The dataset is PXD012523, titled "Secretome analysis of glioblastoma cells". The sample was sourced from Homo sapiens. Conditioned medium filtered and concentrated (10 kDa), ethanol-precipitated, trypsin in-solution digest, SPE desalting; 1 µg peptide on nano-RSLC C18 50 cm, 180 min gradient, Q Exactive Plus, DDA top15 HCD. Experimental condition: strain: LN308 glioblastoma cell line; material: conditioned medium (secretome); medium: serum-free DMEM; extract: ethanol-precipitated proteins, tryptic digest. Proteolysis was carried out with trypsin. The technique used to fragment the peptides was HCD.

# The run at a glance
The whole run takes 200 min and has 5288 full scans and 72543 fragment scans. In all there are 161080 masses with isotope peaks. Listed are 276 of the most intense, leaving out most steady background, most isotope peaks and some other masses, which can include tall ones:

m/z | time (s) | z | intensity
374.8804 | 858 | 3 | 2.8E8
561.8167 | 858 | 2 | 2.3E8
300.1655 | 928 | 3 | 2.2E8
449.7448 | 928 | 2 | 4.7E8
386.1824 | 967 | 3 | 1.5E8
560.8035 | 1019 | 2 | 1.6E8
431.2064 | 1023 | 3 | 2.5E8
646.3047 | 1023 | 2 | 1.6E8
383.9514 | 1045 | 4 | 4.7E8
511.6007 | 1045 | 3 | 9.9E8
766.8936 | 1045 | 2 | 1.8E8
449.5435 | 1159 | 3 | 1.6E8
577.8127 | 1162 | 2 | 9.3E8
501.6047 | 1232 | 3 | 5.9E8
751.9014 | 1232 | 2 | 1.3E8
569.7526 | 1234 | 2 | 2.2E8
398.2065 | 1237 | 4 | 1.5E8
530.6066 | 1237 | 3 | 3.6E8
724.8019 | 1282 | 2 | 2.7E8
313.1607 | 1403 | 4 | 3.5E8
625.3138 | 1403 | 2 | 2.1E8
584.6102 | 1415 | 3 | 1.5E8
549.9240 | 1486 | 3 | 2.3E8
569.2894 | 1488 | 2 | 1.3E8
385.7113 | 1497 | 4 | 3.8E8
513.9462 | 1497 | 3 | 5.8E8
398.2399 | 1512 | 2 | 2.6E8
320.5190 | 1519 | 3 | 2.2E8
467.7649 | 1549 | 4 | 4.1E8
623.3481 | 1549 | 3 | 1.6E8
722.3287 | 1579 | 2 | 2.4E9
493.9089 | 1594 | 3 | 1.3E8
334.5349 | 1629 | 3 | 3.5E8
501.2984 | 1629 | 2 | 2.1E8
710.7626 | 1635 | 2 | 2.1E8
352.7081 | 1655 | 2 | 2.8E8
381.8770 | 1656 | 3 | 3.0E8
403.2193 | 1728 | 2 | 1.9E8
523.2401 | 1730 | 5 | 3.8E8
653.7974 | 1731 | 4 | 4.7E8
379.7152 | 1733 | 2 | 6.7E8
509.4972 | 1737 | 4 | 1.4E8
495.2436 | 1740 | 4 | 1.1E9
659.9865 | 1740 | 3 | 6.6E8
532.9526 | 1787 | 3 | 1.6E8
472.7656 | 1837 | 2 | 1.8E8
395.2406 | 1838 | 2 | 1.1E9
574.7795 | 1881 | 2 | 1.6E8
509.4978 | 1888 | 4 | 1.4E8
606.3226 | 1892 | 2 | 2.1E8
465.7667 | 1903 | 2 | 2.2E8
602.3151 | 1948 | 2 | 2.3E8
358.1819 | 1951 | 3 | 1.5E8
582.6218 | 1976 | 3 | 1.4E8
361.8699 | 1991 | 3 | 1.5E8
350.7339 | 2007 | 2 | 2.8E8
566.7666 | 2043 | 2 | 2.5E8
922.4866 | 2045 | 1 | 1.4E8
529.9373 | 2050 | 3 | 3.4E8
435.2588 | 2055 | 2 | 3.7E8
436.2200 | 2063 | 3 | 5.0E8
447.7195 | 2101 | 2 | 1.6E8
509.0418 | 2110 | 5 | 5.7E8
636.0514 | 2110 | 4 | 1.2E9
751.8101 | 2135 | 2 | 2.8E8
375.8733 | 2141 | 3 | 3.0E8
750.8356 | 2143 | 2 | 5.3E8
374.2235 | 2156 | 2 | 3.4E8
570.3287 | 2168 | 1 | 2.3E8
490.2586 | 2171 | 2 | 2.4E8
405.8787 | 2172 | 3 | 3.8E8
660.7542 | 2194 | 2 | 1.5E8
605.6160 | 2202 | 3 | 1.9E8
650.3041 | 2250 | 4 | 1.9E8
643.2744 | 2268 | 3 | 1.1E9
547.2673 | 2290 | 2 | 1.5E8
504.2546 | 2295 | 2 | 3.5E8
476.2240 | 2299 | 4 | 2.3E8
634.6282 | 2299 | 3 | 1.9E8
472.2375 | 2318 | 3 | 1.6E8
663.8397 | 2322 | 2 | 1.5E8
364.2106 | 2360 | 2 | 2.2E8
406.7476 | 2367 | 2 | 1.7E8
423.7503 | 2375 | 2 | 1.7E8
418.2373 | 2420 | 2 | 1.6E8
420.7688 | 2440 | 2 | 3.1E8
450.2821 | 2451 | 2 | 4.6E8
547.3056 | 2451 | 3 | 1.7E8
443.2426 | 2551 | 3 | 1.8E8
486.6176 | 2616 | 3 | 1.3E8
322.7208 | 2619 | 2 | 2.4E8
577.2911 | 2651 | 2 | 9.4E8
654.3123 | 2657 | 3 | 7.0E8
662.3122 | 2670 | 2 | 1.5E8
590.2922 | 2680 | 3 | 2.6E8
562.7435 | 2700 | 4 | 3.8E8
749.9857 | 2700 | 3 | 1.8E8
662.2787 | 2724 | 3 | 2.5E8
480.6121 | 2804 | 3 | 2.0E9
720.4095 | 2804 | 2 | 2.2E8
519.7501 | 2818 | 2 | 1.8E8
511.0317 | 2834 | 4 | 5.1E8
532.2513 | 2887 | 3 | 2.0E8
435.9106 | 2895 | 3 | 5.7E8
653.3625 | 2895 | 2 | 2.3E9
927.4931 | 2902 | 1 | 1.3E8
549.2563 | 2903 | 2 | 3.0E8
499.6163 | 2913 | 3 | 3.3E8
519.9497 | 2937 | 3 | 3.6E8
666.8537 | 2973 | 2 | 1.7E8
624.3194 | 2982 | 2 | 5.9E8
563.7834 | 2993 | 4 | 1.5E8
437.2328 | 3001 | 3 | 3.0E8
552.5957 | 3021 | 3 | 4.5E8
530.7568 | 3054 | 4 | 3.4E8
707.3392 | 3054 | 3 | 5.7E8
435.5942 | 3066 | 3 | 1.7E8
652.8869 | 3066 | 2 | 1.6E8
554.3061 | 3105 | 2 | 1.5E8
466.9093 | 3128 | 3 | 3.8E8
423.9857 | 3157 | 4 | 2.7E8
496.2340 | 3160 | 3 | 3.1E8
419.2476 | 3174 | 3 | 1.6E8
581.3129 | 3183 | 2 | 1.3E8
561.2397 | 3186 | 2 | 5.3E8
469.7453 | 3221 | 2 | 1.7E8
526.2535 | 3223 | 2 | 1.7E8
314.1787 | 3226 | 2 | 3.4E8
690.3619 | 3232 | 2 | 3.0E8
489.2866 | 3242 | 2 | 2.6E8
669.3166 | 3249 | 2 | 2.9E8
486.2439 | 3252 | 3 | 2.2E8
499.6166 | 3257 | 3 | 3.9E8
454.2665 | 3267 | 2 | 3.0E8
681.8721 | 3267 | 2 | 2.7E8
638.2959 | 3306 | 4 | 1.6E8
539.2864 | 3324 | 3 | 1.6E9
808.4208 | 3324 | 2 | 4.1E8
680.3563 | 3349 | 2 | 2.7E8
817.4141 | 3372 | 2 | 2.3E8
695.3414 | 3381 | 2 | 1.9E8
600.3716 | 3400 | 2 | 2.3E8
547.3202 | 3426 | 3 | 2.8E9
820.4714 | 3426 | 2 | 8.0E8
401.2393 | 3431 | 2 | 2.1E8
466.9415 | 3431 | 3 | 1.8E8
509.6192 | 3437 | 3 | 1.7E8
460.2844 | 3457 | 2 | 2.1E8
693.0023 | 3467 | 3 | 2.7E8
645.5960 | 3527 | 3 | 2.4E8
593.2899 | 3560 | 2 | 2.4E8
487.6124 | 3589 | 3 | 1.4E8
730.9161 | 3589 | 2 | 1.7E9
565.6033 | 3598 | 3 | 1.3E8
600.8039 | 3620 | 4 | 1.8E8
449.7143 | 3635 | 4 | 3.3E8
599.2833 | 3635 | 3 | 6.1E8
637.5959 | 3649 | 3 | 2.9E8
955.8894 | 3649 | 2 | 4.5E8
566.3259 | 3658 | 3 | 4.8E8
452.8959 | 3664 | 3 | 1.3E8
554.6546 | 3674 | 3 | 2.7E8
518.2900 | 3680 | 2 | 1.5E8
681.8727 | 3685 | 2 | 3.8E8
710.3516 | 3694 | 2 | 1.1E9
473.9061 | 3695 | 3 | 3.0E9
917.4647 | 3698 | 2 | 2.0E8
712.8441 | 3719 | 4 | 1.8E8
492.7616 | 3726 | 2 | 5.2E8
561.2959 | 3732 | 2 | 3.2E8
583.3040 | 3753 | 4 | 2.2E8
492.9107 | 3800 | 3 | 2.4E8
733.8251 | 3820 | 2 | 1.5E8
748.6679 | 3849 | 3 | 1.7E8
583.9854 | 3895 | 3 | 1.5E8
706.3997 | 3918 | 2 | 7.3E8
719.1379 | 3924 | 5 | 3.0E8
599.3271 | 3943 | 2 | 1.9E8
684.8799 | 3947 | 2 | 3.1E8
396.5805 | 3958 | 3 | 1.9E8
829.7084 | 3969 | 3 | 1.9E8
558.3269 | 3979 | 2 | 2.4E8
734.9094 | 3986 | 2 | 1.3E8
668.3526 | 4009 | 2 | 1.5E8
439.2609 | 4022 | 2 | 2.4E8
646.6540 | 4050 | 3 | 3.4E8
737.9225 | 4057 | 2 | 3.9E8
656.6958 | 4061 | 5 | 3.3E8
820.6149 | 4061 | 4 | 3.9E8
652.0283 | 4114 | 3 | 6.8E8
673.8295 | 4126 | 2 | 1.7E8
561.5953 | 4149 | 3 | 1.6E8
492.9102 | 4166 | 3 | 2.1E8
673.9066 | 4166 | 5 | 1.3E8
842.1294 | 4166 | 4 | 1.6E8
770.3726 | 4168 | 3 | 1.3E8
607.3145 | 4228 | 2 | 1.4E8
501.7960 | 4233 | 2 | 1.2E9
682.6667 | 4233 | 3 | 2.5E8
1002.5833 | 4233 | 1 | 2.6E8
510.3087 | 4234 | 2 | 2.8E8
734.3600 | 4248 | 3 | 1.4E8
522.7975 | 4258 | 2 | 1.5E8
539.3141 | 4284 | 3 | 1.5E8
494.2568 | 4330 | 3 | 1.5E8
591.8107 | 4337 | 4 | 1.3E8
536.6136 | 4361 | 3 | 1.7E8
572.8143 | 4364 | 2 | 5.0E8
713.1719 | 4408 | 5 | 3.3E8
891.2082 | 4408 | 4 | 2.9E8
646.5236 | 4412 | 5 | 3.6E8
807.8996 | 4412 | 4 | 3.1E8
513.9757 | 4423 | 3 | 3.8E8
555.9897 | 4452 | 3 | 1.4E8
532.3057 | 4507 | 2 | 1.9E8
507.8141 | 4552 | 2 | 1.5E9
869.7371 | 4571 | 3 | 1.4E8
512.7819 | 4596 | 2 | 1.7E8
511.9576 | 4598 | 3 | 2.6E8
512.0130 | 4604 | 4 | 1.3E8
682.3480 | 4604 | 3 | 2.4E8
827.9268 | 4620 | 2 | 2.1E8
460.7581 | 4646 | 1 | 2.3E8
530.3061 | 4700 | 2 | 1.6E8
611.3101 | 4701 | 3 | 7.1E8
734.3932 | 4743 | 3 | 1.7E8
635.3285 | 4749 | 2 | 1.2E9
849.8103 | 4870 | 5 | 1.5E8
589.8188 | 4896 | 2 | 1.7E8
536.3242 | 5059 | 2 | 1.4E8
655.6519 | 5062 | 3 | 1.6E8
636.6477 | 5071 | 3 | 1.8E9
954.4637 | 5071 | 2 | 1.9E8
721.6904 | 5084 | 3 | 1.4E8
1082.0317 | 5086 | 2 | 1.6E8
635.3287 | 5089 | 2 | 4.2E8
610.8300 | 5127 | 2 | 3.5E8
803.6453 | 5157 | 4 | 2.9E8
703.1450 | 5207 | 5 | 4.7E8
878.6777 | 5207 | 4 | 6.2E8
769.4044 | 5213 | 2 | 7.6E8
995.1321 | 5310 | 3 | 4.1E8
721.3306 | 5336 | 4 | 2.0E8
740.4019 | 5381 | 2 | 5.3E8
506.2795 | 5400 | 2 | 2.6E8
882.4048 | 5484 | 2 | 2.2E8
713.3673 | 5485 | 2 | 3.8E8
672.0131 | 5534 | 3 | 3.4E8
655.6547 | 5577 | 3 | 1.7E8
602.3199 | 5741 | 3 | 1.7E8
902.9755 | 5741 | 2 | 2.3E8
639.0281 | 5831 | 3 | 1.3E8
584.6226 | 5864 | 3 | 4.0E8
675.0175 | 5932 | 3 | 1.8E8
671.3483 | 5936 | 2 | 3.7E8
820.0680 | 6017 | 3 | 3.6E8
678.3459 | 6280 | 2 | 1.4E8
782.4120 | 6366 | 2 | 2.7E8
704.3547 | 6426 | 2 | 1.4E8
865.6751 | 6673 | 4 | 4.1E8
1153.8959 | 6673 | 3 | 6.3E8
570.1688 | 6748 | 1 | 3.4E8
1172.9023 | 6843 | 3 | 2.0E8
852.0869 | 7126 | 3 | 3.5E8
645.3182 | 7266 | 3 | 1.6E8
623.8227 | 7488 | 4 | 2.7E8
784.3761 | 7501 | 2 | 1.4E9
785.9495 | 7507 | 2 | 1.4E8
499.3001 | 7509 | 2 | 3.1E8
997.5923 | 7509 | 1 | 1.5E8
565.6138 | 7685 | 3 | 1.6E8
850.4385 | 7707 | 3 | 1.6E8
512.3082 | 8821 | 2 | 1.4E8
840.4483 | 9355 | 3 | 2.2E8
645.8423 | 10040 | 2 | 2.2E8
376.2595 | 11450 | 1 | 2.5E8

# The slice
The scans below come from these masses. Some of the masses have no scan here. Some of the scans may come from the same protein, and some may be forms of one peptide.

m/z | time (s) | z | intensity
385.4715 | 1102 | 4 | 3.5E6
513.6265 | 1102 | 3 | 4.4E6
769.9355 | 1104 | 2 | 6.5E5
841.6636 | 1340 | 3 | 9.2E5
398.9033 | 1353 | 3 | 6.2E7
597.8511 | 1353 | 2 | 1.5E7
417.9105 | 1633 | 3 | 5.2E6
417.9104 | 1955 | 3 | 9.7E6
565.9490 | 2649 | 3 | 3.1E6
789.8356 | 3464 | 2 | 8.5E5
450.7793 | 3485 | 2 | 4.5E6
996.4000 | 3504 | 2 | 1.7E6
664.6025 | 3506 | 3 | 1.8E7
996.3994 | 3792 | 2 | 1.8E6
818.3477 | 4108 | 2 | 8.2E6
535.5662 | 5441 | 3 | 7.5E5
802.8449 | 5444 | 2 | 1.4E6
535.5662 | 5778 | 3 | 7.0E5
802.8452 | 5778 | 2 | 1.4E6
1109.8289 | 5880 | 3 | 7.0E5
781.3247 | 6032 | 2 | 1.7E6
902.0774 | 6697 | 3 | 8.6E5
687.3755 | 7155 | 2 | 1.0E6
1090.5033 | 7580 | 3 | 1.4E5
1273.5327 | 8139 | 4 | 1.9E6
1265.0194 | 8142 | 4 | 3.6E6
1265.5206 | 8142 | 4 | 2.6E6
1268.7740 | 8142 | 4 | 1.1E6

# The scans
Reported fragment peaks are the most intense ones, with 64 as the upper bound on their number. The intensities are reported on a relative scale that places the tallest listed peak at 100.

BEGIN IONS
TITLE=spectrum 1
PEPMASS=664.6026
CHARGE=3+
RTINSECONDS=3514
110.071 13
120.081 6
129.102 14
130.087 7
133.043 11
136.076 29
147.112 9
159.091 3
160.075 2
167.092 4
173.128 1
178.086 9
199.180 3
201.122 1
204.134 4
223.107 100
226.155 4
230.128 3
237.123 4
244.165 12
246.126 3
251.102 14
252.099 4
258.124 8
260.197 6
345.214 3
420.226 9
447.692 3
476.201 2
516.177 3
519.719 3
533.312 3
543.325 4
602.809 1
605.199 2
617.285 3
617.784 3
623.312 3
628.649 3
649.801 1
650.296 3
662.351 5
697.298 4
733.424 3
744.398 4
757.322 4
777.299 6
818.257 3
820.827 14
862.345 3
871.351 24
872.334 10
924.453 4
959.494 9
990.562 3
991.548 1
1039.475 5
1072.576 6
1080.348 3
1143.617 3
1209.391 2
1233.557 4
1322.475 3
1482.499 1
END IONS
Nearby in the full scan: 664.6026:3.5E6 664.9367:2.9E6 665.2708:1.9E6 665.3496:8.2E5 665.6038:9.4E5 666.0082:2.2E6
Annotated peaks: 147.11 is y1 +K; 260.20 is y2 +L; 420.23 is y3 +C[+57.0215]; 533.31 is y4 +L; 662.35 is y5 +E; 924.45 is y7 +FD; 1039.48 is y8 +D; 1233.56 is y9 +H[+57.0215]; 617.29 is y9(2+); 697.30 is y10(2+) +C[+57.0215]; 820.83 is y12(2+) +SC[+57.0215]; 871.35 is y13(2+) +T; 251.10 is b2 +SY; 129.10 is y1-H2O; 130.09 is y1-NH3; 862.35 is y13-H2O(2+); 223.11 is a2; 110.07 is imm. H; 120.08 is imm. F; 133.04 is imm. C(cam); 136.08 is imm. Y; 617.78 is y9(2+) isotope
Proposed sequence: SYTSC[+57.0215]C[+57.0215]H[+57.0215]DFDELC[+57.0215]LK
Confidence: highly likely
From: Autotaxin (ENPP2, Q13822)

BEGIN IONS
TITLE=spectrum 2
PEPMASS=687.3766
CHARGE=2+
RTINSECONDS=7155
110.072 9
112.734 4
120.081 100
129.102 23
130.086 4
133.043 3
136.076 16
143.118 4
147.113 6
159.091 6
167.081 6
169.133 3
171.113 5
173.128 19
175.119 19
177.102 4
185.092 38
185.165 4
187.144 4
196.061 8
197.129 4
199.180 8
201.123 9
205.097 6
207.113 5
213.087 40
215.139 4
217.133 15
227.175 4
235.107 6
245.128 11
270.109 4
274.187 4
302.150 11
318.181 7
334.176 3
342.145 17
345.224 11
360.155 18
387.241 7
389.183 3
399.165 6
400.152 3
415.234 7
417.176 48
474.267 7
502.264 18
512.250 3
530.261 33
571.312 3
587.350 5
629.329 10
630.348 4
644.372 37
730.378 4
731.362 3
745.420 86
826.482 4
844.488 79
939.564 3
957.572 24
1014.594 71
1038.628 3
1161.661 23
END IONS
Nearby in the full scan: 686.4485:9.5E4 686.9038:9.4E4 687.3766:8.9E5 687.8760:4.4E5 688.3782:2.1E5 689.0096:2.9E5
Annotated peaks: 175.12 is y1 +R; 274.19 is y2 +V; 345.22 is y3 +A; 474.27 is y4 +E; 587.35 is y5 +L; 644.37 is y6 +G; 745.42 is y7 +T; 844.49 is y8 +V; 957.57 is y9 +L; 1014.59 is y10 +G; 1161.66 is y11 +F; 213.09 is b2 +DP; 360.16 is b3 +F; 417.18 is b4 +G; 530.26 is b5 +L; 629.33 is b6 +V; 730.38 is b7 +T; 826.48 is y8-H2O; 939.56 is y9-H2O; 342.15 is b3-H2O; 399.17 is b4-H2O; 512.25 is b5-H2O; 185.09 is a2; 389.18 is a4; 502.26 is a5; 143.12 is internal-GL-CO; 171.11 is internal-GL; 173.13 is internal-VT-CO; 177.10 is internal-FG-CO; 201.12 is internal-VT; 205.10 is internal-FG; 217.13 is internal-PF-CO; 245.13 is internal-PF; 302.15 is internal-PFG; 318.18 is internal-FGL; 415.23 is internal-PFGL; 120.08 is imm. F
Proposed sequence: DPFGLVTGLEAVR
Confidence: almost certain
From: Fibroblast growth factor 19 (FGF19, O95750)

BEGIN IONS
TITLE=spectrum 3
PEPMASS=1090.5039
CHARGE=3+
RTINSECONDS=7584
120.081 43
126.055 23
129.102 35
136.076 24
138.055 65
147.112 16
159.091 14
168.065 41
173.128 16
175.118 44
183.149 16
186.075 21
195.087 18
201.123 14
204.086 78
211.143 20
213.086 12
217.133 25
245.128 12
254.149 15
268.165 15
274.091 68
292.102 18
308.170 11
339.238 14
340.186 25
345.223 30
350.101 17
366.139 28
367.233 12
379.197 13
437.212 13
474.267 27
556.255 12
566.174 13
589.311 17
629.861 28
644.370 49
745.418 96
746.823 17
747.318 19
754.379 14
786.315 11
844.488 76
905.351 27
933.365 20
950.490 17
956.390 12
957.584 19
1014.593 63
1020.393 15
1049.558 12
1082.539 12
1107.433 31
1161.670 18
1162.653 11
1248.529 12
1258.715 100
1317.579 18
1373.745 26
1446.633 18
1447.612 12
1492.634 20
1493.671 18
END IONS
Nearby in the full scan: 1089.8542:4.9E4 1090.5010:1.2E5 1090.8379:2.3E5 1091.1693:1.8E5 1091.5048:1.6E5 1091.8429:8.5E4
Relative to scan 2, this peptide measures about 1895.75 Da heavier. Recurring here: scan 2's y3, y4, y6, y7, y8, y9, y10 and y11.
Annotated peaks: 175.12 is y1 +R; 345.22 is y3 +AV; 474.27 is y4 +E; 644.37 is y6 +GL; 745.42 is y7 +T; 844.49 is y8 +V; 957.58 is y9 +L; 1014.59 is y10 +G; 1161.67 is y11 +F; 1258.72 is y12 +P; 629.86 is y12(2+); 1373.75 is y13 +D; 195.09 is b2 +GH; 308.17 is b3 +L; 437.21 is b4 +E; 786.32 is b7 +SDM[+15.9949]; 933.37 is b8 +F; 1020.39 is b9 +S; 1107.43 is b10 +S; 1317.58 is b12 +PL; 1446.63 is b13 +E; 173.13 is internal-VT-CO; 183.15 is internal-PL-CO; 201.12 is internal-VT; 211.14 is internal-PL; 213.09 is internal-DP; 217.13 is internal-PF-CO; 245.13 is internal-PF; 340.19 is internal-PLE; 350.10 is internal-SDM[+15.9949]; 120.08 is imm. F
Proposed sequence: GHLESDM[+15.9949]FSSPLETDSM[+15.9949]DPFGLVTGLEAVR
Confidence: almost certain
From: Fibroblast growth factor 19 (FGF19, O95750)

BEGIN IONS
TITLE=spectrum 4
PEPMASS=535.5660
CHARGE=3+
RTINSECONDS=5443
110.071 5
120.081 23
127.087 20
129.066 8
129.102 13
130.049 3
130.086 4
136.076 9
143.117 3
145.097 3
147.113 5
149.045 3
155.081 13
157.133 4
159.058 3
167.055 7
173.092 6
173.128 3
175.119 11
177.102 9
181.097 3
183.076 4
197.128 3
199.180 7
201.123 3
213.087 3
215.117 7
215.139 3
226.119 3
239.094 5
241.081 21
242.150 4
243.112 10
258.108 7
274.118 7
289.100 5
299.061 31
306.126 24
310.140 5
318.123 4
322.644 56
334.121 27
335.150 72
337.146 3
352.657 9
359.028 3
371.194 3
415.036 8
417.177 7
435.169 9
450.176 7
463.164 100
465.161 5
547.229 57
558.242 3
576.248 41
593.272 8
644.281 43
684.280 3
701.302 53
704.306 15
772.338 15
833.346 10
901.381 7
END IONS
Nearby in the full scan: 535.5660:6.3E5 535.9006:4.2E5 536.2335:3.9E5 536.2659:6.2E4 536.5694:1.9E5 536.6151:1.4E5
Annotated peaks: 175.12 is y1 +R; 335.15 is y2 +C[+57.0215]; 450.18 is y3 +D; 547.23 is y4 +P; 274.12 is y4(2+); 644.28 is y5 +P; 322.64 is y5(2+); 701.30 is y6 +G; 772.34 is y7 +A; 901.38 is y8 +E; 334.12 is b2 +[+26.0157]-C[+57.0215]F; 463.16 is b3 +E; 576.25 is b4 +L; 704.31 is b5 +Q; 833.35 is b6 +E; 318.12 is y2-NH3; 684.28 is y6-NH3; 558.24 is b4-H2O; 159.06 is a1; 306.13 is a2; 435.17 is a3; 127.09 is internal-GP-CO; 129.07 is internal-AG; 155.08 is internal-GP; 213.09 is internal-PD; 226.12 is internal-AGP; 242.15 is internal-LQ; 258.11 is internal-QE; 310.14 is internal-PPD; 371.19 is internal-ELQ; 120.08 is imm. F
Proposed sequence: [+26.0157]-C[+57.0215]FELQEAGPPDC[+57.0215]R
Confidence: highly likely
From: Autotaxin (ENPP2, Q13822)

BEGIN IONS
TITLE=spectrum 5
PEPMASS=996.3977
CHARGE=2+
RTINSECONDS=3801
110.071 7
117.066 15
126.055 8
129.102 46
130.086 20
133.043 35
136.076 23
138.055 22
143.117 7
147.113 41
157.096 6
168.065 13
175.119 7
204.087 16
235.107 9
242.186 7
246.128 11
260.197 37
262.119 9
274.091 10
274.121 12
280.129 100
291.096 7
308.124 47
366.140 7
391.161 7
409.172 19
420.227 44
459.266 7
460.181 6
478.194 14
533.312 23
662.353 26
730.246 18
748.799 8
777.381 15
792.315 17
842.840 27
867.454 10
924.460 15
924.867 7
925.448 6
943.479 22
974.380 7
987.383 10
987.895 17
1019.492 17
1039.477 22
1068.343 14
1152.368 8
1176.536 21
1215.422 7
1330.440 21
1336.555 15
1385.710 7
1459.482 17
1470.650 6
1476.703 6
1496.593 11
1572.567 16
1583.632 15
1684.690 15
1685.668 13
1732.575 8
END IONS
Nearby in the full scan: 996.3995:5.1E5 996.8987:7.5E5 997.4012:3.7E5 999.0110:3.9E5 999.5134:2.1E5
Annotated peaks: 147.11 is y1 +K; 260.20 is y2 +L; 420.23 is y3 +C[+57.0215]; 533.31 is y4 +L; 662.35 is y5 +E; 777.38 is y6 +D; 924.46 is y7 +F; 1039.48 is y8 +D; 1176.54 is y9 +H; 1336.56 is y10 +C[+57.0215]; 1496.59 is y11 +C[+57.0215]; 748.80 is y11(2+); 1583.63 is y12 +S; 792.32 is y12(2+); 1684.69 is y13 +T; 842.84 is y13(2+); 308.12 is b2 +[+57.0215]-SY; 409.17 is b3 +T; 1068.34 is b8; 1215.42 is b9 +F; 1330.44 is b10 +D; 1459.48 is b11 +E; 730.25 is b11(2+); 1572.57 is b12 +L; 1732.58 is b13 +C[+57.0215]; 129.10 is y1-H2O; 130.09 is y1-NH3; 242.19 is y2-H2O; 391.16 is b3-H2O; 478.19 is b4-H2O; 117.07 is a1; 280.13 is a2; 987.38 is parent-H2O(2+); 987.90 is parent-NH3(2+); 246.13 is internal-LC[+57.0215]-CO; 274.12 is internal-LC[+57.0215]; 110.07 is imm. H; 133.04 is imm. C(cam); 136.08 is imm. Y
Proposed sequence: [+57.0215]-SYTSC[+57.0215]C[+57.0215]HDFDELC[+57.0215]LK
Confidence: about even
From: Autotaxin (ENPP2, Q13822), if the peptide is right

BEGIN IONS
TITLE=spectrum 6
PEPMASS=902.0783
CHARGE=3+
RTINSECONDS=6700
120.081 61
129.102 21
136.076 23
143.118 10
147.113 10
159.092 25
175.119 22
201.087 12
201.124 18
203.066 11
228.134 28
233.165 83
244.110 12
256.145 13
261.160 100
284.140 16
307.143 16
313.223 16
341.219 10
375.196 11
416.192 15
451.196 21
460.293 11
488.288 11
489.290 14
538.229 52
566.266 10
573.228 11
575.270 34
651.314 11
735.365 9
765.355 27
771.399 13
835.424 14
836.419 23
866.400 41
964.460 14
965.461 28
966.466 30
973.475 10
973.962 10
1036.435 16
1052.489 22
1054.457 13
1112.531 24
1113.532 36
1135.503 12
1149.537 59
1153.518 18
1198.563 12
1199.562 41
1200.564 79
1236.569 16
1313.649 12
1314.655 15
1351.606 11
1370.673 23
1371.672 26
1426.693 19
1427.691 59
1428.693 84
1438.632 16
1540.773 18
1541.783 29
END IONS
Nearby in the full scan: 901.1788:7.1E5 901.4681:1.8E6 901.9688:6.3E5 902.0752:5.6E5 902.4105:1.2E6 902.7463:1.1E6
Annotated peaks: 147.11 is y1 +K; 307.14 is y2 +C[+57.0215]; 451.20 is y4 +GS; 538.23 is y5 +S; 651.31 is y6 +I; 765.36 is y7 +N; 866.40 is y8 +T; 1052.49 is y9 +W; 1149.54 is y10 +P; 575.27 is y10(2+); 1236.57 is y11 +S; 1351.61 is y12 +D; 1438.63 is y13 +S; 973.48 is y18(2+); 201.09 is b2 +AE; 573.23 is b5 +GWE; 1054.46 is b10; 1153.52 is b11 +V; 129.10 is y1-H2O; 566.27 is y10-H2O(2+); 964.46 is y18-H2O(2+); 1036.44 is b10-H2O; 1135.50 is b11-H2O; 159.09 is imm. W
Proposed sequence: AEGWEEGPPTVLSDSPWTNISGSC[+57.0215]K
Confidence: almost certain
From: Autotaxin (ENPP2, Q13822)

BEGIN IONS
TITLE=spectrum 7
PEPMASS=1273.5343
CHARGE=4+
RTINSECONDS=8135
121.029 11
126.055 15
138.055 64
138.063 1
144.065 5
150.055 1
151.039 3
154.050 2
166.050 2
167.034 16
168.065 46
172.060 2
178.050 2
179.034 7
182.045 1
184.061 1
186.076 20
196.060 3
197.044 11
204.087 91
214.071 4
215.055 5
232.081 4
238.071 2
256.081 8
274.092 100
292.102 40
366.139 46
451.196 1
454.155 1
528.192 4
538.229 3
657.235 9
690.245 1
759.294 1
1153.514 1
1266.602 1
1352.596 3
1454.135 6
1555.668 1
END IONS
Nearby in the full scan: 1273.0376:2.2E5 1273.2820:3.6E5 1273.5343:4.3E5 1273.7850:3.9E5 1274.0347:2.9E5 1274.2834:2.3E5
Annotated peaks: no assignments
Proposed sequence: no confident match

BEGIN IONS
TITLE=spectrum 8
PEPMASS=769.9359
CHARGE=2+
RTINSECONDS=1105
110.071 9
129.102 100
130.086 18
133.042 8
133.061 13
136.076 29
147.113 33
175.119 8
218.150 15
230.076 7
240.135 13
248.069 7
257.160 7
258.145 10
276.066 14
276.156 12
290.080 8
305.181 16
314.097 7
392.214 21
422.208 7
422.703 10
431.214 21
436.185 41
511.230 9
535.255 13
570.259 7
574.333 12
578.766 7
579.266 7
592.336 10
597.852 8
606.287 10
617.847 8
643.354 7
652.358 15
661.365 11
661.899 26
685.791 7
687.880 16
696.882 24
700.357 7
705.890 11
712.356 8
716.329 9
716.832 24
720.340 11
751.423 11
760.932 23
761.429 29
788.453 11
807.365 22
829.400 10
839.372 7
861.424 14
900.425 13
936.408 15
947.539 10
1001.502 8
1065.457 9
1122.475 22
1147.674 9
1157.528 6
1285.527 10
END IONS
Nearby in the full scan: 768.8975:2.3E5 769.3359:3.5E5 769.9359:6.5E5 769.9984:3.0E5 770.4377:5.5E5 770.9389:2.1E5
Annotated peaks: 147.11 is y1 +K; 218.15 is y2 +A; 305.18 is y3 +S; 392.21 is y4 +S; 592.34 is y6 +SL; 788.45 is y8 +PV; 597.85 is y11(2+) +HRL; 661.90 is y12(2+) +K; 751.42 is b6; 947.54 is b8 +PV; 574.33 is b10(2+) +SL; 617.85 is b11(2+) +S; 661.37 is b12(2+) +S; 696.88 is b13(2+) +A; 129.10 is y1-H2O; 130.09 is y1-NH3; 652.36 is b12-H2O(2+); 687.88 is b13-H2O(2+); 760.93 is parent-H2O(2+); 761.43 is parent-NH3(2+); 110.07 is imm. H
Proposed sequence: SEKHRLPVSLSSAK
Confidence: almost certain
From: Fibroblast growth factor 19 (FGF19, O95750)

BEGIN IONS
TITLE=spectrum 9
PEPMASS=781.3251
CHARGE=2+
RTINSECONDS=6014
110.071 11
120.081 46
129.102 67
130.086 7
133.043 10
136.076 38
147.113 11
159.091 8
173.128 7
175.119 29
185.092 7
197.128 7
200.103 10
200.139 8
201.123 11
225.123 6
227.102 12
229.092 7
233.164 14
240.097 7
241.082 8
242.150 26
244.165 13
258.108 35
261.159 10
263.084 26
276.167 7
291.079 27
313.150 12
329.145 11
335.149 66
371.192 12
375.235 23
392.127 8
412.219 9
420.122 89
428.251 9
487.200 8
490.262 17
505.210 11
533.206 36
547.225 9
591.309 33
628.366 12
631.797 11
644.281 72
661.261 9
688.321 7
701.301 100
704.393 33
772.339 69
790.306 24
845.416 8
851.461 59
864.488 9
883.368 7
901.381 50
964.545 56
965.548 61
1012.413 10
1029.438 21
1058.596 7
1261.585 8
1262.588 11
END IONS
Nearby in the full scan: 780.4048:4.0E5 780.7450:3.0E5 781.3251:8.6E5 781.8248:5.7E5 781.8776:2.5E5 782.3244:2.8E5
Against scan 4, the neutral mass is about 43.04 Da lighter. The peaks in common include that scan's y1, y2, y4, y5, y6, y7 and y8. Shifted by that mass: scan 4's b2 to 291.08, b3 to 420.12, b4 to 533.21, b5 to 661.26, b6 to 790.31.
Annotated peaks: 175.12 is y1 +R; 335.15 is y2 +C[+57.0215]; 547.23 is y4 +PD; 644.28 is y5 +P; 701.30 is y6 +G; 772.34 is y7 +A; 901.38 is y8 +E; 1029.44 is y9 +Q; 291.08 is b2 +C[+39.9949]F; 420.12 is b3 +E; 533.21 is b4 +L; 661.26 is b5 +Q; 790.31 is b6 +E; 883.37 is y8-H2O; 1012.41 is y9-NH3; 263.08 is a2; 392.13 is a3; 505.21 is a4; 240.10 is internal-QE-H2O; 242.15 is internal-LQ; 258.11 is internal-QE; 329.15 is internal-QEA; 371.19 is internal-ELQ; 120.08 is imm. F; 133.04 is imm. C(cam)
Proposed sequence: C[+39.9949]FELQEAGPPDC[+57.0215]R
Confidence: more likely than not
From: Autotaxin (ENPP2, Q13822), if the peptide is right

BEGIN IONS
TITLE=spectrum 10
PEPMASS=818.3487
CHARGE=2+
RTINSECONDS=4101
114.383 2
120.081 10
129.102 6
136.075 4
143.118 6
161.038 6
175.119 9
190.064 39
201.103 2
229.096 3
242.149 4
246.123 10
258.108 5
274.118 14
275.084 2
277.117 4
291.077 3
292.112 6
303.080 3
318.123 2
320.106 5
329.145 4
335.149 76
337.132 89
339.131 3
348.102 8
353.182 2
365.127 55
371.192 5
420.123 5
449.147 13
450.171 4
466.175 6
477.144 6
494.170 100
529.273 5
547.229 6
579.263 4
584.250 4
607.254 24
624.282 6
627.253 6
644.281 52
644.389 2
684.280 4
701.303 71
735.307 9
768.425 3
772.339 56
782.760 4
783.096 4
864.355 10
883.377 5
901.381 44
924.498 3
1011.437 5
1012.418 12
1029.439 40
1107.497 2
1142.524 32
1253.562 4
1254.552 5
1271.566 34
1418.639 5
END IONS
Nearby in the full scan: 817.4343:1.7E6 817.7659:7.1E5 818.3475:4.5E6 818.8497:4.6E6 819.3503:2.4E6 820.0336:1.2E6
Relative to scan 4, this peptide measures about 31.01 Da heavier. Recurring here: scan 4's y1, y2, y4, y5, y6, y7 and y8. Moved by the same mass: that scan's b2 to 365.13, b3 to 494.17, b4 to 607.25, b5 to 735.31, b6 to 864.36.
Annotated peaks: 175.12 is y1 +R; 335.15 is y2 +C[+57.0215]; 547.23 is y4 +PD; 644.28 is y5 +P; 701.30 is y6 +G; 772.34 is y7 +A; 901.38 is y8 +E; 1029.44 is y9 +Q; 1142.52 is y10 +L; 1271.57 is y11 +E; 1418.64 is y12 +F; 365.13 is b2 +[+57.0215]-C[+57.0215]F; 494.17 is b3 +E; 607.25 is b4 +L; 735.31 is b5 +Q; 864.36 is b6 +E; 318.12 is y2-NH3; 627.25 is y5-NH3; 684.28 is y6-NH3; 883.38 is y8-H2O; 1011.44 is y9-H2O; 1012.42 is y9-NH3; 1253.56 is y11-H2O; 190.06 is a1; 337.13 is a2; 466.18 is a3; 579.26 is a4; 242.15 is internal-LQ; 258.11 is internal-QE; 277.12 is internal-FE; 329.15 is internal-QEA; 353.18 is internal-ELQ-H2O; 371.19 is internal-ELQ; 120.08 is imm. F
Proposed sequence: [+57.0215]-C[+57.0215]FELQEAGPPDC[+57.0215]R
Confidence: more likely than not
From: Autotaxin (ENPP2, Q13822), if the peptide is right

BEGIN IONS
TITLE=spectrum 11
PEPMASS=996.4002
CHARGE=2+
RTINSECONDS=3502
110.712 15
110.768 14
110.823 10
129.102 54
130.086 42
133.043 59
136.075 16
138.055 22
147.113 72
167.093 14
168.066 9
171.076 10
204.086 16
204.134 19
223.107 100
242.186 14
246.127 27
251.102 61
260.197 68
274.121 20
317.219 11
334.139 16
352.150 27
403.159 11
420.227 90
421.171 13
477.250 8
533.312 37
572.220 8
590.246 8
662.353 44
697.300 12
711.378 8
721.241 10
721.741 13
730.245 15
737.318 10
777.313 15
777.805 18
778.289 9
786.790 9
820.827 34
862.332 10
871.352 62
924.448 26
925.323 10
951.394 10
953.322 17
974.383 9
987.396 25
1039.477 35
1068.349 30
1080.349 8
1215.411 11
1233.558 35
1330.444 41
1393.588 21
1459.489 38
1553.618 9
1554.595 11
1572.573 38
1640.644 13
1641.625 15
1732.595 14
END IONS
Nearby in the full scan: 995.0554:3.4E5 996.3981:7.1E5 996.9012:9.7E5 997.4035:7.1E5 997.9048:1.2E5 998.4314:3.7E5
The same neutral mass as scan 1, at another charge and at about the same time. Shared peaks include scan 1's y4, y5, y7, y8, y9, y10(2+), y12(2+) and y13(2+).
Annotated peaks: 147.11 is y1 +K; 260.20 is y2 +L; 420.23 is y3 +C[+57.0215]; 533.31 is y4 +L; 662.35 is y5 +E; 924.45 is y7 +FD; 1039.48 is y8 +D; 1233.56 is y9 +H[+57.0215]; 1393.59 is y10 +C[+57.0215]; 697.30 is y10(2+); 1553.62 is y11 +C[+57.0215]; 777.31 is y11(2+); 1640.64 is y12 +S; 820.83 is y12(2+); 871.35 is y13(2+) +T; 251.10 is b2 +SY; 352.15 is b3 +T; 953.32 is b7; 1068.35 is b8 +D; 1215.41 is b9 +F; 1330.44 is b10 +D; 1459.49 is b11 +E; 730.25 is b11(2+); 1572.57 is b12 +L; 786.79 is b12(2+); 1732.60 is b13 +C[+57.0215]; 129.10 is y1-H2O; 130.09 is y1-NH3; 242.19 is y2-H2O; 334.14 is b3-H2O; 421.17 is b4-H2O; 721.24 is b11-H2O(2+); 223.11 is a2; 925.32 is a7; 987.40 is parent-H2O(2+); 246.13 is internal-LC[+57.0215]-CO; 274.12 is internal-LC[+57.0215]; 133.04 is imm. C(cam); 136.08 is imm. Y; 721.74 is b11-H2O(2+) isotope
Proposed sequence: SYTSC[+57.0215]C[+57.0215]H[+57.0215]DFDELC[+57.0215]LK
Confidence: highly likely
From: Autotaxin (ENPP2, Q13822)

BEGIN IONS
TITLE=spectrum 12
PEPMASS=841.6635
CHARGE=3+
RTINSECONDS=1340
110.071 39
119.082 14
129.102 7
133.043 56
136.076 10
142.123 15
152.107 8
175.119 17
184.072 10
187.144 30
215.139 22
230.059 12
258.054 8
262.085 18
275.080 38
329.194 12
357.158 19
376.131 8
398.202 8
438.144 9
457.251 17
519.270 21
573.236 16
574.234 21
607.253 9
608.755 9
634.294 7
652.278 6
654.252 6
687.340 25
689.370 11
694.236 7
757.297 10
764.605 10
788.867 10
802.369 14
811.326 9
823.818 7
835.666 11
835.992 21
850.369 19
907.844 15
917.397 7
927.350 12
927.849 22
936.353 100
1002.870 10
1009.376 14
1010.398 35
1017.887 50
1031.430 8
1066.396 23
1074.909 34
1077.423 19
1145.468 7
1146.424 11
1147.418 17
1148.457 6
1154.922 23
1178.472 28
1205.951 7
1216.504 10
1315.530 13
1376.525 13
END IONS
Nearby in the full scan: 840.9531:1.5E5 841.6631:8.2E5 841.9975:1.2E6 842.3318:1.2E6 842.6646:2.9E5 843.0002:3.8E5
Annotated peaks: 175.12 is y1 +R; 519.27 is y4 +C[+57.0215]LA; 634.29 is y5 +D; 850.37 is y7 +SE; 1010.40 is y8 +C[+57.0215]; 574.23 is y9(2+) +H; 654.25 is y10(2+) +C[+57.0215]; 811.33 is y13(2+) +ENA; 275.08 is b2 +[+57.0215]-C[+57.0215]G; 1031.43 is b8; 1145.47 is b9 +N; 573.24 is b9(2+); 1216.50 is b10 +A; 608.76 is b10(2+); 1376.53 is b11 +C[+57.0215]; 757.30 is b12(2+) +H; 1002.87 is b16(2+); 936.35 is b15-H2O(2+); 376.13 is a3; 835.67 is parent-H2O(3+); 835.99 is parent-NH3(3+); 110.07 is imm. H; 133.04 is imm. C(cam)
Proposed sequence: [+57.0215]-C[+57.0215]GEVRNEENAC[+57.0215]HC[+57.0215]SEDC[+57.0215]LAR
Confidence: more likely than not
From: Autotaxin (ENPP2, Q13822), if the peptide is right

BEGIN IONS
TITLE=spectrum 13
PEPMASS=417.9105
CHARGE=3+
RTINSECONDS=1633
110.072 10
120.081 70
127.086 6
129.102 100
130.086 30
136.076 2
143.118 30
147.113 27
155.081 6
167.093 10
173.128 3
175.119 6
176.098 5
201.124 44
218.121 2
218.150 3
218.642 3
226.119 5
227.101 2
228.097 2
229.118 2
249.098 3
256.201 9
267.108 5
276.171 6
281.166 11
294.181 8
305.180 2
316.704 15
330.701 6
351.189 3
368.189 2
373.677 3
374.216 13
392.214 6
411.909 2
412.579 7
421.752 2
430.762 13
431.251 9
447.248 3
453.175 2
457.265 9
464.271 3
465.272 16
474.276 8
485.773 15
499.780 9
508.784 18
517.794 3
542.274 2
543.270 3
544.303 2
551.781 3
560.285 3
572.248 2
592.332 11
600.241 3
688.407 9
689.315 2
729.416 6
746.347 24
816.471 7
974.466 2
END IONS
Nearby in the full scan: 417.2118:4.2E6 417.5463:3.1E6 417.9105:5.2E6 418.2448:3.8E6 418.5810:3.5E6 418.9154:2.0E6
Annotated peaks: 147.11 is y1 +K; 218.15 is y2 +A; 305.18 is y3 +S; 392.21 is y4 +S; 592.33 is y6 +SL; 351.19 is b2 +H[+57.0215]R; 176.10 is b2(2+); 464.27 is b3 +L; 281.17 is b4(2+) +P; 330.70 is b5(2+) +V; 374.22 is b6(2+) +S; 430.76 is b7(2+) +L; 474.28 is b8(2+) +S; 517.79 is b9(2+) +S; 129.10 is y1-H2O; 130.09 is y1-NH3; 201.12 is y2-NH3; 447.25 is b3-NH3; 544.30 is b4-NH3; 729.42 is b6-H2O; 421.75 is b7-H2O(2+); 465.27 is b8-H2O(2+); 508.78 is b9-H2O(2+); 167.09 is a1; 411.91 is parent-H2O(3+); 110.07 is imm. H
Proposed sequence: H[+57.0215]RLPVSLSSAK
Confidence: about even
Also possible: [+57.0215]-HRLPVSLSSAK (less likely)
These differ only in where the modification sits.
From: Fibroblast growth factor 19 (FGF19, O95750), if the peptide is right

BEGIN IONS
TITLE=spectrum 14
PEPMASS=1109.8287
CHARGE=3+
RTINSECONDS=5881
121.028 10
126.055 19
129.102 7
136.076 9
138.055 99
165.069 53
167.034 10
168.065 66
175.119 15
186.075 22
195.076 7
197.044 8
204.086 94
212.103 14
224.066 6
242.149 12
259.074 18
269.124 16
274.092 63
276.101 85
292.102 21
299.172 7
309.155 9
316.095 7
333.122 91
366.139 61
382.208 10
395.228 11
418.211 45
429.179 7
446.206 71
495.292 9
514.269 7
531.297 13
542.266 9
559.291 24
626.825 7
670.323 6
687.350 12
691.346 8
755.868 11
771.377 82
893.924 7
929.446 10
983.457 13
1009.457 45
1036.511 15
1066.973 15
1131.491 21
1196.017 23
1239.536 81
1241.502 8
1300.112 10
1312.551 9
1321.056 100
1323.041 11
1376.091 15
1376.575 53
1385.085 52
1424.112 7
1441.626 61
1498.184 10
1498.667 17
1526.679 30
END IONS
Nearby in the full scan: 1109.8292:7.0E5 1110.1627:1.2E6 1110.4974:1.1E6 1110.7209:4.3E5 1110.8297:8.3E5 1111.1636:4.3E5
Annotated peaks: 175.12 is y1 +R; 771.38 is y6; 983.46 is y8 +PD; 626.83 is y10(2+) +IR; 691.35 is y11(2+) +E; 755.87 is y12(2+) +E; 893.92 is y14(2+) +FE; 929.45 is y15(2+) +A; 1009.46 is y16(2+) +C[+57.0215]; 1066.97 is y17(2+) +D; 1131.49 is y18(2+) +E; 1196.02 is y19(2+) +E; 1239.54 is y20(2+) +S; 1321.06 is y21(2+) +Y; 1385.09 is y22(2+) +Q; 1441.63 is y23(2+) +L; 1498.18 is y24(2+) +L; 1526.68 is y25(2+) +G; 276.10 is b2 +M[+15.9949]Q; 333.12 is b3 +G; 446.21 is b4 +L; 559.29 is b5 +L; 687.35 is b6 +Q; 1312.55 is y21-NH3(2+); 1376.09 is y22-H2O(2+); 1376.58 is y22-NH3(2+); 212.10 is b2-CH4SO; 259.07 is b2-NH3; 269.12 is b3-CH4SO; 316.10 is b3-NH3; 382.21 is b4-CH4SO; 429.18 is b4-NH3; 495.29 is b5-CH4SO; 542.27 is b5-NH3; 670.32 is b6-NH3; 418.21 is a4; 531.30 is a5; 242.15 is internal-LQ; 299.17 is internal-QGL; 136.08 is imm. Y
Proposed sequence: M[+15.9949]QGLLQYSEEDC[+57.0215]AFEEEIRPDGYNVYR
Confidence: almost certain
From: Fibroblast growth factor 19 (FGF19, O95750)

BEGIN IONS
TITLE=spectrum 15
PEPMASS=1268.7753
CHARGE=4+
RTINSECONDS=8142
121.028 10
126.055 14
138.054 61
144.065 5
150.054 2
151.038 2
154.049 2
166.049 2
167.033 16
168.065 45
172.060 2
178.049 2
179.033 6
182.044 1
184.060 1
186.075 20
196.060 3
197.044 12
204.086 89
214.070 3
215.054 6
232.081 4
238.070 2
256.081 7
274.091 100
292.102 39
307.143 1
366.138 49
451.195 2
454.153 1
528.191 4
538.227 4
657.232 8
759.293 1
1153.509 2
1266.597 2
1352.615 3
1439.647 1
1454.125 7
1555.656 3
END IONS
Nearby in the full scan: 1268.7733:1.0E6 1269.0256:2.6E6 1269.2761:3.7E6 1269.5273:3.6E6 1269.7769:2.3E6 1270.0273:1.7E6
Annotated peaks: no assignments
Proposed sequence: unknown

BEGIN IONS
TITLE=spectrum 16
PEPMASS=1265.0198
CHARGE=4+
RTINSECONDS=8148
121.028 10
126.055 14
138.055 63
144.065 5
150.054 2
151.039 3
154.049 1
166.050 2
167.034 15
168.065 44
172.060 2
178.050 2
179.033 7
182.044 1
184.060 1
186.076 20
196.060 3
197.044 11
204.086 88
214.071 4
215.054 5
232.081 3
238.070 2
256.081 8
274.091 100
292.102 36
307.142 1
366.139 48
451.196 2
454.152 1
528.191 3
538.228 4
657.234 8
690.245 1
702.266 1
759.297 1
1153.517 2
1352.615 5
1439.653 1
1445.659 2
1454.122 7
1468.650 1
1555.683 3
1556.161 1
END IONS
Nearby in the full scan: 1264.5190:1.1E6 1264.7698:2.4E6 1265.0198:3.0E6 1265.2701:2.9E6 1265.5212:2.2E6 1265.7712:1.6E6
Annotated peaks: no assignments
Proposed sequence: unidentified

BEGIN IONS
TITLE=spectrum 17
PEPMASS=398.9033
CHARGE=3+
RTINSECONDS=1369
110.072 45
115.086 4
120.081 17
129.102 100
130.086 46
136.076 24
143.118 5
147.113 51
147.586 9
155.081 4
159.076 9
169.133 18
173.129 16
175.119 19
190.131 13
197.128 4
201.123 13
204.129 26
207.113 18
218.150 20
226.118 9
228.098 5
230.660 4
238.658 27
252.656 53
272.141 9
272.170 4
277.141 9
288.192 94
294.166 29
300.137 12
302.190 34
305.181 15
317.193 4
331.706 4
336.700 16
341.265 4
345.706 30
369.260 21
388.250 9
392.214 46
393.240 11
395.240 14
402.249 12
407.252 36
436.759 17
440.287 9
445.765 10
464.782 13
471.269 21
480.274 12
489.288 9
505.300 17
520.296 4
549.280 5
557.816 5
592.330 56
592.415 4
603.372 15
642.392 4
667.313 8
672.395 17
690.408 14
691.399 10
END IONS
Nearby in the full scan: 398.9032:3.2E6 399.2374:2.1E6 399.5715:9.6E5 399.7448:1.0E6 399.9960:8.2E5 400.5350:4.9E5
Relative to scan 8, the neutral mass is about 344.17 Da lighter. Recurring here: scan 8's y1, y2, y3, y4 and y6. Moved by the same mass, divided by the ion's charge: that scan's b6 to 407.25 (b3 here), b8 to 603.37 (b5 here), b10(2+) to 402.25 (b7(2+) here), b11(2+) to 445.77 (b8(2+) here).
Annotated peaks: 147.11 is y1 +K; 218.15 is y2 +A; 305.18 is y3 +S; 392.21 is y4 +S; 505.30 is y5 +L; 592.33 is y6 +S; 691.40 is y7 +V; 294.17 is b2 +HR; 147.59 is b2(2+); 407.25 is b3 +L; 204.13 is b3(2+); 252.66 is b4(2+) +P; 603.37 is b5 +V; 302.19 is b5(2+); 690.41 is b6 +S; 345.71 is b6(2+); 402.25 is b7(2+) +L; 445.77 is b8(2+) +S; 129.10 is y1-H2O; 130.09 is y1-NH3; 201.12 is y2-NH3; 277.14 is b2-NH3; 672.40 is b6-H2O; 336.70 is b6-H2O(2+); 393.24 is b7-H2O(2+); 436.76 is b8-H2O(2+); 480.27 is b9-H2O(2+); 159.08 is internal-SA; 169.13 is internal-PV-CO; 197.13 is internal-PV; 110.07 is imm. H
Proposed sequence: HRLPVSLSSAK
Confidence: almost certain
From: Fibroblast growth factor 19 (FGF19, O95750)

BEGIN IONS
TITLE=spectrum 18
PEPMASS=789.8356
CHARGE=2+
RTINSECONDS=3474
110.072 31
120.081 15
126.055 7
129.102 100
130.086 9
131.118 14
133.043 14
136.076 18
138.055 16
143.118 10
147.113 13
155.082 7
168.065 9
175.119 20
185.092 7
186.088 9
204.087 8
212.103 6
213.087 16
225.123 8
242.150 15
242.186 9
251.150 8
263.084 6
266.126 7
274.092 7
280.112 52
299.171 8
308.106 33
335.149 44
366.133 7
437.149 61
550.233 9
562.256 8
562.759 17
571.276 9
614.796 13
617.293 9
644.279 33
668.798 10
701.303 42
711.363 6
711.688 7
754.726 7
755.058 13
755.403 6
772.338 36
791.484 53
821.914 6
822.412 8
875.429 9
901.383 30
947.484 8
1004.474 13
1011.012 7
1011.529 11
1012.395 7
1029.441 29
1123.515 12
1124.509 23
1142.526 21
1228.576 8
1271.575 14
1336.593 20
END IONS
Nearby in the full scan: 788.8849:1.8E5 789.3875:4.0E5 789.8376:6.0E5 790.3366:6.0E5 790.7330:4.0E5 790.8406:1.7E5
Relative to scan 4, this peptide measures about 26.02 Da lighter. Shared peaks include that scan's y1, y2, y5, y6, y7 and y8. Shifted by that mass: scan 4's b2 to 308.11, b3 to 437.15, b4 to 550.23.
Annotated peaks: 175.12 is y1 +R; 335.15 is y2 +C[+57.0215]; 644.28 is y5 +PPD; 701.30 is y6 +G; 772.34 is y7 +A; 901.38 is y8 +E; 1029.44 is y9 +Q; 1142.53 is y10 +L; 1271.58 is y11 +E; 308.11 is b2 +C[+57.0215]F; 437.15 is b3 +E; 550.23 is b4 +L; 1124.51 is y10-H2O; 562.76 is y10-H2O(2+); 133.04 is a1; 280.11 is a2; 155.08 is internal-GP; 185.09 is internal-PD-CO; 213.09 is internal-PD; 242.15 is internal-LQ; 120.08 is imm. F
Proposed sequence: C[+57.0215]FELQEAGPPDC[+57.0215]R
Confidence: almost certain
From: Autotaxin (ENPP2, Q13822)

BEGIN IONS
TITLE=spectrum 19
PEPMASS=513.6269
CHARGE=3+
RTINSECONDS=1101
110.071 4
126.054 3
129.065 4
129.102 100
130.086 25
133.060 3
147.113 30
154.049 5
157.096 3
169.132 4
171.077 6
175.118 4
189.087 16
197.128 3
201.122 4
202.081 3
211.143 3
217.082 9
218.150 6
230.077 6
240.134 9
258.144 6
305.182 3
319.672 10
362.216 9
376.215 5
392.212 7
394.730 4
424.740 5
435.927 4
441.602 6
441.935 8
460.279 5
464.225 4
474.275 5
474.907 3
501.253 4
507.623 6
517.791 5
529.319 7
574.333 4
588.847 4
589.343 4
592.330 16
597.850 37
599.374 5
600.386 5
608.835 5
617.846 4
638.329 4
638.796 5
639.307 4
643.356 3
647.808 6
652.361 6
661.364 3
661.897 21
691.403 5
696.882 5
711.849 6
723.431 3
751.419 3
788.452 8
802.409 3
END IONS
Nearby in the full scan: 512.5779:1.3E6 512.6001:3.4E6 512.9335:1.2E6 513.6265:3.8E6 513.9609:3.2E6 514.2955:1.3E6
Same neutral mass as scan 8, at another charge and at about the same time. Recurring here: that scan's y1, y2, y3, y4, y6, y8, y11(2+) and y12(2+).
Annotated peaks: 147.11 is y1 +K; 218.15 is y2 +A; 305.18 is y3 +S; 392.21 is y4 +S; 592.33 is y6 +SL; 691.40 is y7 +V; 788.45 is y8 +P; 394.73 is y8(2+); 529.32 is y10(2+) +RL; 597.85 is y11(2+) +H; 661.90 is y12(2+) +K; 441.60 is y12(3+); 217.08 is b2 +SE; 319.67 is b5(2+) +KHR; 751.42 is b6 +L; 376.22 is b6(2+); 424.74 is b7(2+) +P; 474.28 is b8(2+) +V; 517.79 is b9(2+) +S; 574.33 is b10(2+) +L; 617.85 is b11(2+) +S; 661.36 is b12(2+) +S; 696.88 is b13(2+) +A; 129.10 is y1-H2O; 130.09 is y1-NH3; 201.12 is y2-NH3; 588.85 is y11-H2O(2+); 589.34 is y11-NH3(2+); 464.23 is b4-H2O; 652.36 is b12-H2O(2+); 189.09 is a2; 723.43 is a6; 507.62 is parent-H2O(3+); 169.13 is internal-PV-CO; 197.13 is internal-PV; 211.14 is internal-LP; 240.13 is internal-EK-H2O; 258.14 is internal-EK; 110.07 is imm. H; 441.94 is y12(3+) isotope
Proposed sequence: SEKHRLPVSLSSAK
Confidence: almost certain
From: Fibroblast growth factor 19 (FGF19, O95750)

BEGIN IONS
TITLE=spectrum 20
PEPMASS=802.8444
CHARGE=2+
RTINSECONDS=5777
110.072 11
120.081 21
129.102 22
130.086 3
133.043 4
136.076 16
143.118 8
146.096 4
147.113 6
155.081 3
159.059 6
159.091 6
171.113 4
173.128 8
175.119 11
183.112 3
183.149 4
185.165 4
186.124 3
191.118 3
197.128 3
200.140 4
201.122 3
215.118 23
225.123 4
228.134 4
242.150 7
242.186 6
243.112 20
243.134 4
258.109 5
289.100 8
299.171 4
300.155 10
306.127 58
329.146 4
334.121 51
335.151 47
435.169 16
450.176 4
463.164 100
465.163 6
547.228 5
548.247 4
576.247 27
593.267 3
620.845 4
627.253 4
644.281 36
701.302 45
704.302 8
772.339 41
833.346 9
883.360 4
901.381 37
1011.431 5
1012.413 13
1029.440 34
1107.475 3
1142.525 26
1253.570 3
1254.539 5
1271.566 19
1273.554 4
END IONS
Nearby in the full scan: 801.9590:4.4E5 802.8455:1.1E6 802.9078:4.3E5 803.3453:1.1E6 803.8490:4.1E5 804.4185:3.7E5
Same neutral mass as scan 4, at another charge, but 6 min later. The peaks in common include that scan's y1, y2, y3, y4, y5, y6, y7 and y8.
Annotated peaks: 175.12 is y1 +R; 335.15 is y2 +C[+57.0215]; 450.18 is y3 +D; 547.23 is y4 +P; 644.28 is y5 +P; 701.30 is y6 +G; 772.34 is y7 +A; 901.38 is y8 +E; 1029.44 is y9 +Q; 1142.53 is y10 +L; 1271.57 is y11 +E; 334.12 is b2 +[+26.0157]-C[+57.0215]F; 463.16 is b3 +E; 576.25 is b4 +L; 704.30 is b5 +Q; 833.35 is b6 +E; 627.25 is y5-NH3; 1011.43 is y9-H2O; 1012.41 is y9-NH3; 1254.54 is y11-NH3; 159.06 is a1; 306.13 is a2; 435.17 is a3; 155.08 is internal-GP; 225.12 is internal-EL-H2O; 242.15 is internal-LQ; 243.13 is internal-EL; 258.11 is internal-QE; 329.15 is internal-QEA; 120.08 is imm. F; 133.04 is imm. C(cam)
Proposed sequence: [+26.0157]-C[+57.0215]FELQEAGPPDC[+57.0215]R
Confidence: highly likely
From: Autotaxin (ENPP2, Q13822)

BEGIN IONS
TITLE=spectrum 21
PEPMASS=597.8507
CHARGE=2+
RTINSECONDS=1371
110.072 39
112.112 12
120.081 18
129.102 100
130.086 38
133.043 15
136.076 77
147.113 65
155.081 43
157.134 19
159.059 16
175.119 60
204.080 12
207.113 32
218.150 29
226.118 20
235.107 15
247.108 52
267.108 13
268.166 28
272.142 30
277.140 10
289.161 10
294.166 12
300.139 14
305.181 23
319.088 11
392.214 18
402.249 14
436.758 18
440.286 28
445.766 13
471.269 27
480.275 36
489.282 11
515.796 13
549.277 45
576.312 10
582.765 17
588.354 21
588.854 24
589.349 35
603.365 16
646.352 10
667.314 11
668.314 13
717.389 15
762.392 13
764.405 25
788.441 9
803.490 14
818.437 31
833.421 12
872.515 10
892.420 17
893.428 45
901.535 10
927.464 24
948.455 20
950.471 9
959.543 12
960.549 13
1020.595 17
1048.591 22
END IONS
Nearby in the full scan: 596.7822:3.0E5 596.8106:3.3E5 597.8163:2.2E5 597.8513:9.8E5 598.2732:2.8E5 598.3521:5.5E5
The same neutral mass as scan 17, in a different charge state and at about the same time. Shared peaks include scan 17's b2, b5, b7(2+), b8(2+), y1, y2, y3 and y4.
Annotated peaks: 147.11 is y1 +K; 218.15 is y2 +A; 305.18 is y3 +S; 392.21 is y4 +S; 788.44 is y8; 901.54 is y9 +L; 294.17 is b2 +HR; 603.37 is b5 +LPV; 803.49 is b7 +SL; 402.25 is b7(2+); 445.77 is b8(2+) +S; 489.28 is b9(2+) +S; 1048.59 is b10 +A; 129.10 is y1-H2O; 130.09 is y1-NH3; 277.14 is b2-NH3; 872.52 is b8-H2O; 436.76 is b8-H2O(2+); 959.54 is b9-H2O; 480.28 is b9-H2O(2+); 515.80 is b10-H2O(2+); 1020.60 is a10; 588.85 is parent-H2O(2+); 110.07 is imm. H; 960.55 is b9-H2O isotope
Proposed sequence: HRLPVSLSSAK
Confidence: almost certain
From: Fibroblast growth factor 19 (FGF19, O95750)

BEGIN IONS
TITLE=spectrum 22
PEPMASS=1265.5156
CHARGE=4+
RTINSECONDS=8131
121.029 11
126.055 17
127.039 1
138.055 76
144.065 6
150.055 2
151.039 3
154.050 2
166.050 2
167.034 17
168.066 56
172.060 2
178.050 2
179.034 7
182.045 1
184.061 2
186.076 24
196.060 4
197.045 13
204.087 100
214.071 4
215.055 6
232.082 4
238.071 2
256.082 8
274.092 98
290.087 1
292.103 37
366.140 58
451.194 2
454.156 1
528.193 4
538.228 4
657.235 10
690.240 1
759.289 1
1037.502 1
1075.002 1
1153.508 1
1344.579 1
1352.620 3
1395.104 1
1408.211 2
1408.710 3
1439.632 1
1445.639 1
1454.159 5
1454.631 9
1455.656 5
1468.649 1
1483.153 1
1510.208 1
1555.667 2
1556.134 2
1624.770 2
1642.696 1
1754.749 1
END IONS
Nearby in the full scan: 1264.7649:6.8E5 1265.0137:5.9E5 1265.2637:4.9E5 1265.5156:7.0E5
Annotated peaks: no assignments
Proposed sequence: unidentified

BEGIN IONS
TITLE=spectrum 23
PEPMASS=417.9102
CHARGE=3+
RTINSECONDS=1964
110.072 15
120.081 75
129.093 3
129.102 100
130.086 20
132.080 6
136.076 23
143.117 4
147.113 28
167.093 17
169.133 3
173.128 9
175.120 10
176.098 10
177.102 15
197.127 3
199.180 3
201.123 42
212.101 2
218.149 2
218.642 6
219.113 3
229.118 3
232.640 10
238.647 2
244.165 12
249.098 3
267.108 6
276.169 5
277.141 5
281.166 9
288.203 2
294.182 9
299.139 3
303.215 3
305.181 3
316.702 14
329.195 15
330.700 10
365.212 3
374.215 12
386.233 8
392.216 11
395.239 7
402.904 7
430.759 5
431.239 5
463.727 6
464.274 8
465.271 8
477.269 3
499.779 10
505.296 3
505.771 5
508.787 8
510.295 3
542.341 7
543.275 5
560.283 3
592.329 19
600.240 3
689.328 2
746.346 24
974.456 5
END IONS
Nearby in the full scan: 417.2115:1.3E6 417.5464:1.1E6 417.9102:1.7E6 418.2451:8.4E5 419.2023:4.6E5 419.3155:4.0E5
Annotated peaks: 147.11 is y1 +K; 218.15 is y2 +A; 305.18 is y3 +S; 392.22 is y4 +S; 505.30 is y5 +L; 592.33 is y6 +S; 176.10 is b2(2+) +H[+57.0215]R; 464.27 is b3 +L; 232.64 is b3(2+); 281.17 is b4(2+) +P; 330.70 is b5(2+) +V; 374.22 is b6(2+) +S; 430.76 is b7(2+) +L; 129.10 is y1-H2O; 130.09 is y1-NH3; 201.12 is y2-NH3; 365.21 is b6-H2O(2+); 465.27 is b8-H2O(2+); 508.79 is b9-H2O(2+); 167.09 is a1; 110.07 is imm. H
Proposed sequence: H[+57.0215]RLPVSLSSAK
Confidence: about even
Also possible: [+57.0215]-HRLPVSLSSAK (less likely)
These differ only in where the modification sits.
From: Fibroblast growth factor 19 (FGF19, O95750), if the peptide is right

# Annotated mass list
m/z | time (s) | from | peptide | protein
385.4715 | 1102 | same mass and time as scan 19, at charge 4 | SEKHRLPVSLSSAK | FGF19
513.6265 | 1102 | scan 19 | SEKHRLPVSLSSAK | FGF19
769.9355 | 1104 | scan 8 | SEKHRLPVSLSSAK | FGF19
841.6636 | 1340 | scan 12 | [+57.0215]-C[+57.0215]GEVRNEENAC[+57.0215]HC[+57.0215]SEDC[+57.0215]LAR (uncertain) | ENPP2, if the peptide is right
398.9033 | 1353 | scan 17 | HRLPVSLSSAK | FGF19
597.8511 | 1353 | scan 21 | HRLPVSLSSAK | FGF19
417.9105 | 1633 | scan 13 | H[+57.0215]RLPVSLSSAK (only a guess) | FGF19, if the peptide is right
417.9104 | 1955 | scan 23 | H[+57.0215]RLPVSLSSAK (only a guess) | FGF19, if the peptide is right
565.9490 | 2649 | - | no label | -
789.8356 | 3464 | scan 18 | C[+57.0215]FELQEAGPPDC[+57.0215]R | ENPP2
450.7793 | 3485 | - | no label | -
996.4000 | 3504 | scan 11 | SYTSC[+57.0215]C[+57.0215]H[+57.0215]DFDELC[+57.0215]LK | ENPP2
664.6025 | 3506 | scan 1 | SYTSC[+57.0215]C[+57.0215]H[+57.0215]DFDELC[+57.0215]LK | ENPP2
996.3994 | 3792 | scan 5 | [+57.0215]-SYTSC[+57.0215]C[+57.0215]HDFDELC[+57.0215]LK (only a guess) | ENPP2, if the peptide is right
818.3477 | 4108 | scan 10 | [+57.0215]-C[+57.0215]FELQEAGPPDC[+57.0215]R (uncertain) | ENPP2, if the peptide is right
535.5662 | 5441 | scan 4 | [+26.0157]-C[+57.0215]FELQEAGPPDC[+57.0215]R | ENPP2
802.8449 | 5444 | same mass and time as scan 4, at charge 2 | [+26.0157]-C[+57.0215]FELQEAGPPDC[+57.0215]R | ENPP2
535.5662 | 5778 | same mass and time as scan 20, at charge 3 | [+26.0157]-C[+57.0215]FELQEAGPPDC[+57.0215]R | ENPP2
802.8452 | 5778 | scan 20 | [+26.0157]-C[+57.0215]FELQEAGPPDC[+57.0215]R | ENPP2
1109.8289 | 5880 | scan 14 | M[+15.9949]QGLLQYSEEDC[+57.0215]AFEEEIRPDGYNVYR | FGF19
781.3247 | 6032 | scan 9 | C[+39.9949]FELQEAGPPDC[+57.0215]R (uncertain) | ENPP2, if the peptide is right
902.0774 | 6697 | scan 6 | AEGWEEGPPTVLSDSPWTNISGSC[+57.0215]K | ENPP2
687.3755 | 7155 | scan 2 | DPFGLVTGLEAVR | FGF19
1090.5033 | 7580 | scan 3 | GHLESDM[+15.9949]FSSPLETDSM[+15.9949]DPFGLVTGLEAVR | FGF19
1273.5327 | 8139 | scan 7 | no label | -
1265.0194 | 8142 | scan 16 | no label | -
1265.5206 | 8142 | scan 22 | no label | -
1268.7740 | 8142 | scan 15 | no label | -

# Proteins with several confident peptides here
- Scans 1, 4, 6, 11, 18 and 20: 3 peptides of Autotaxin (ENPP2, Q13822). These scans cover residues 36-60, 63-75 and 82-96 of its 863 residues. Scans 5, 9, 10 and 12 may belong here too.
- Scans 2, 3, 8, 14, 17, 19 and 21: 5 peptides of Fibroblast growth factor 19 (FGF19, O95750). These scans cover residues 109-149 and 181-210 of its 216 residues. Scans 13 and 23 may belong here too.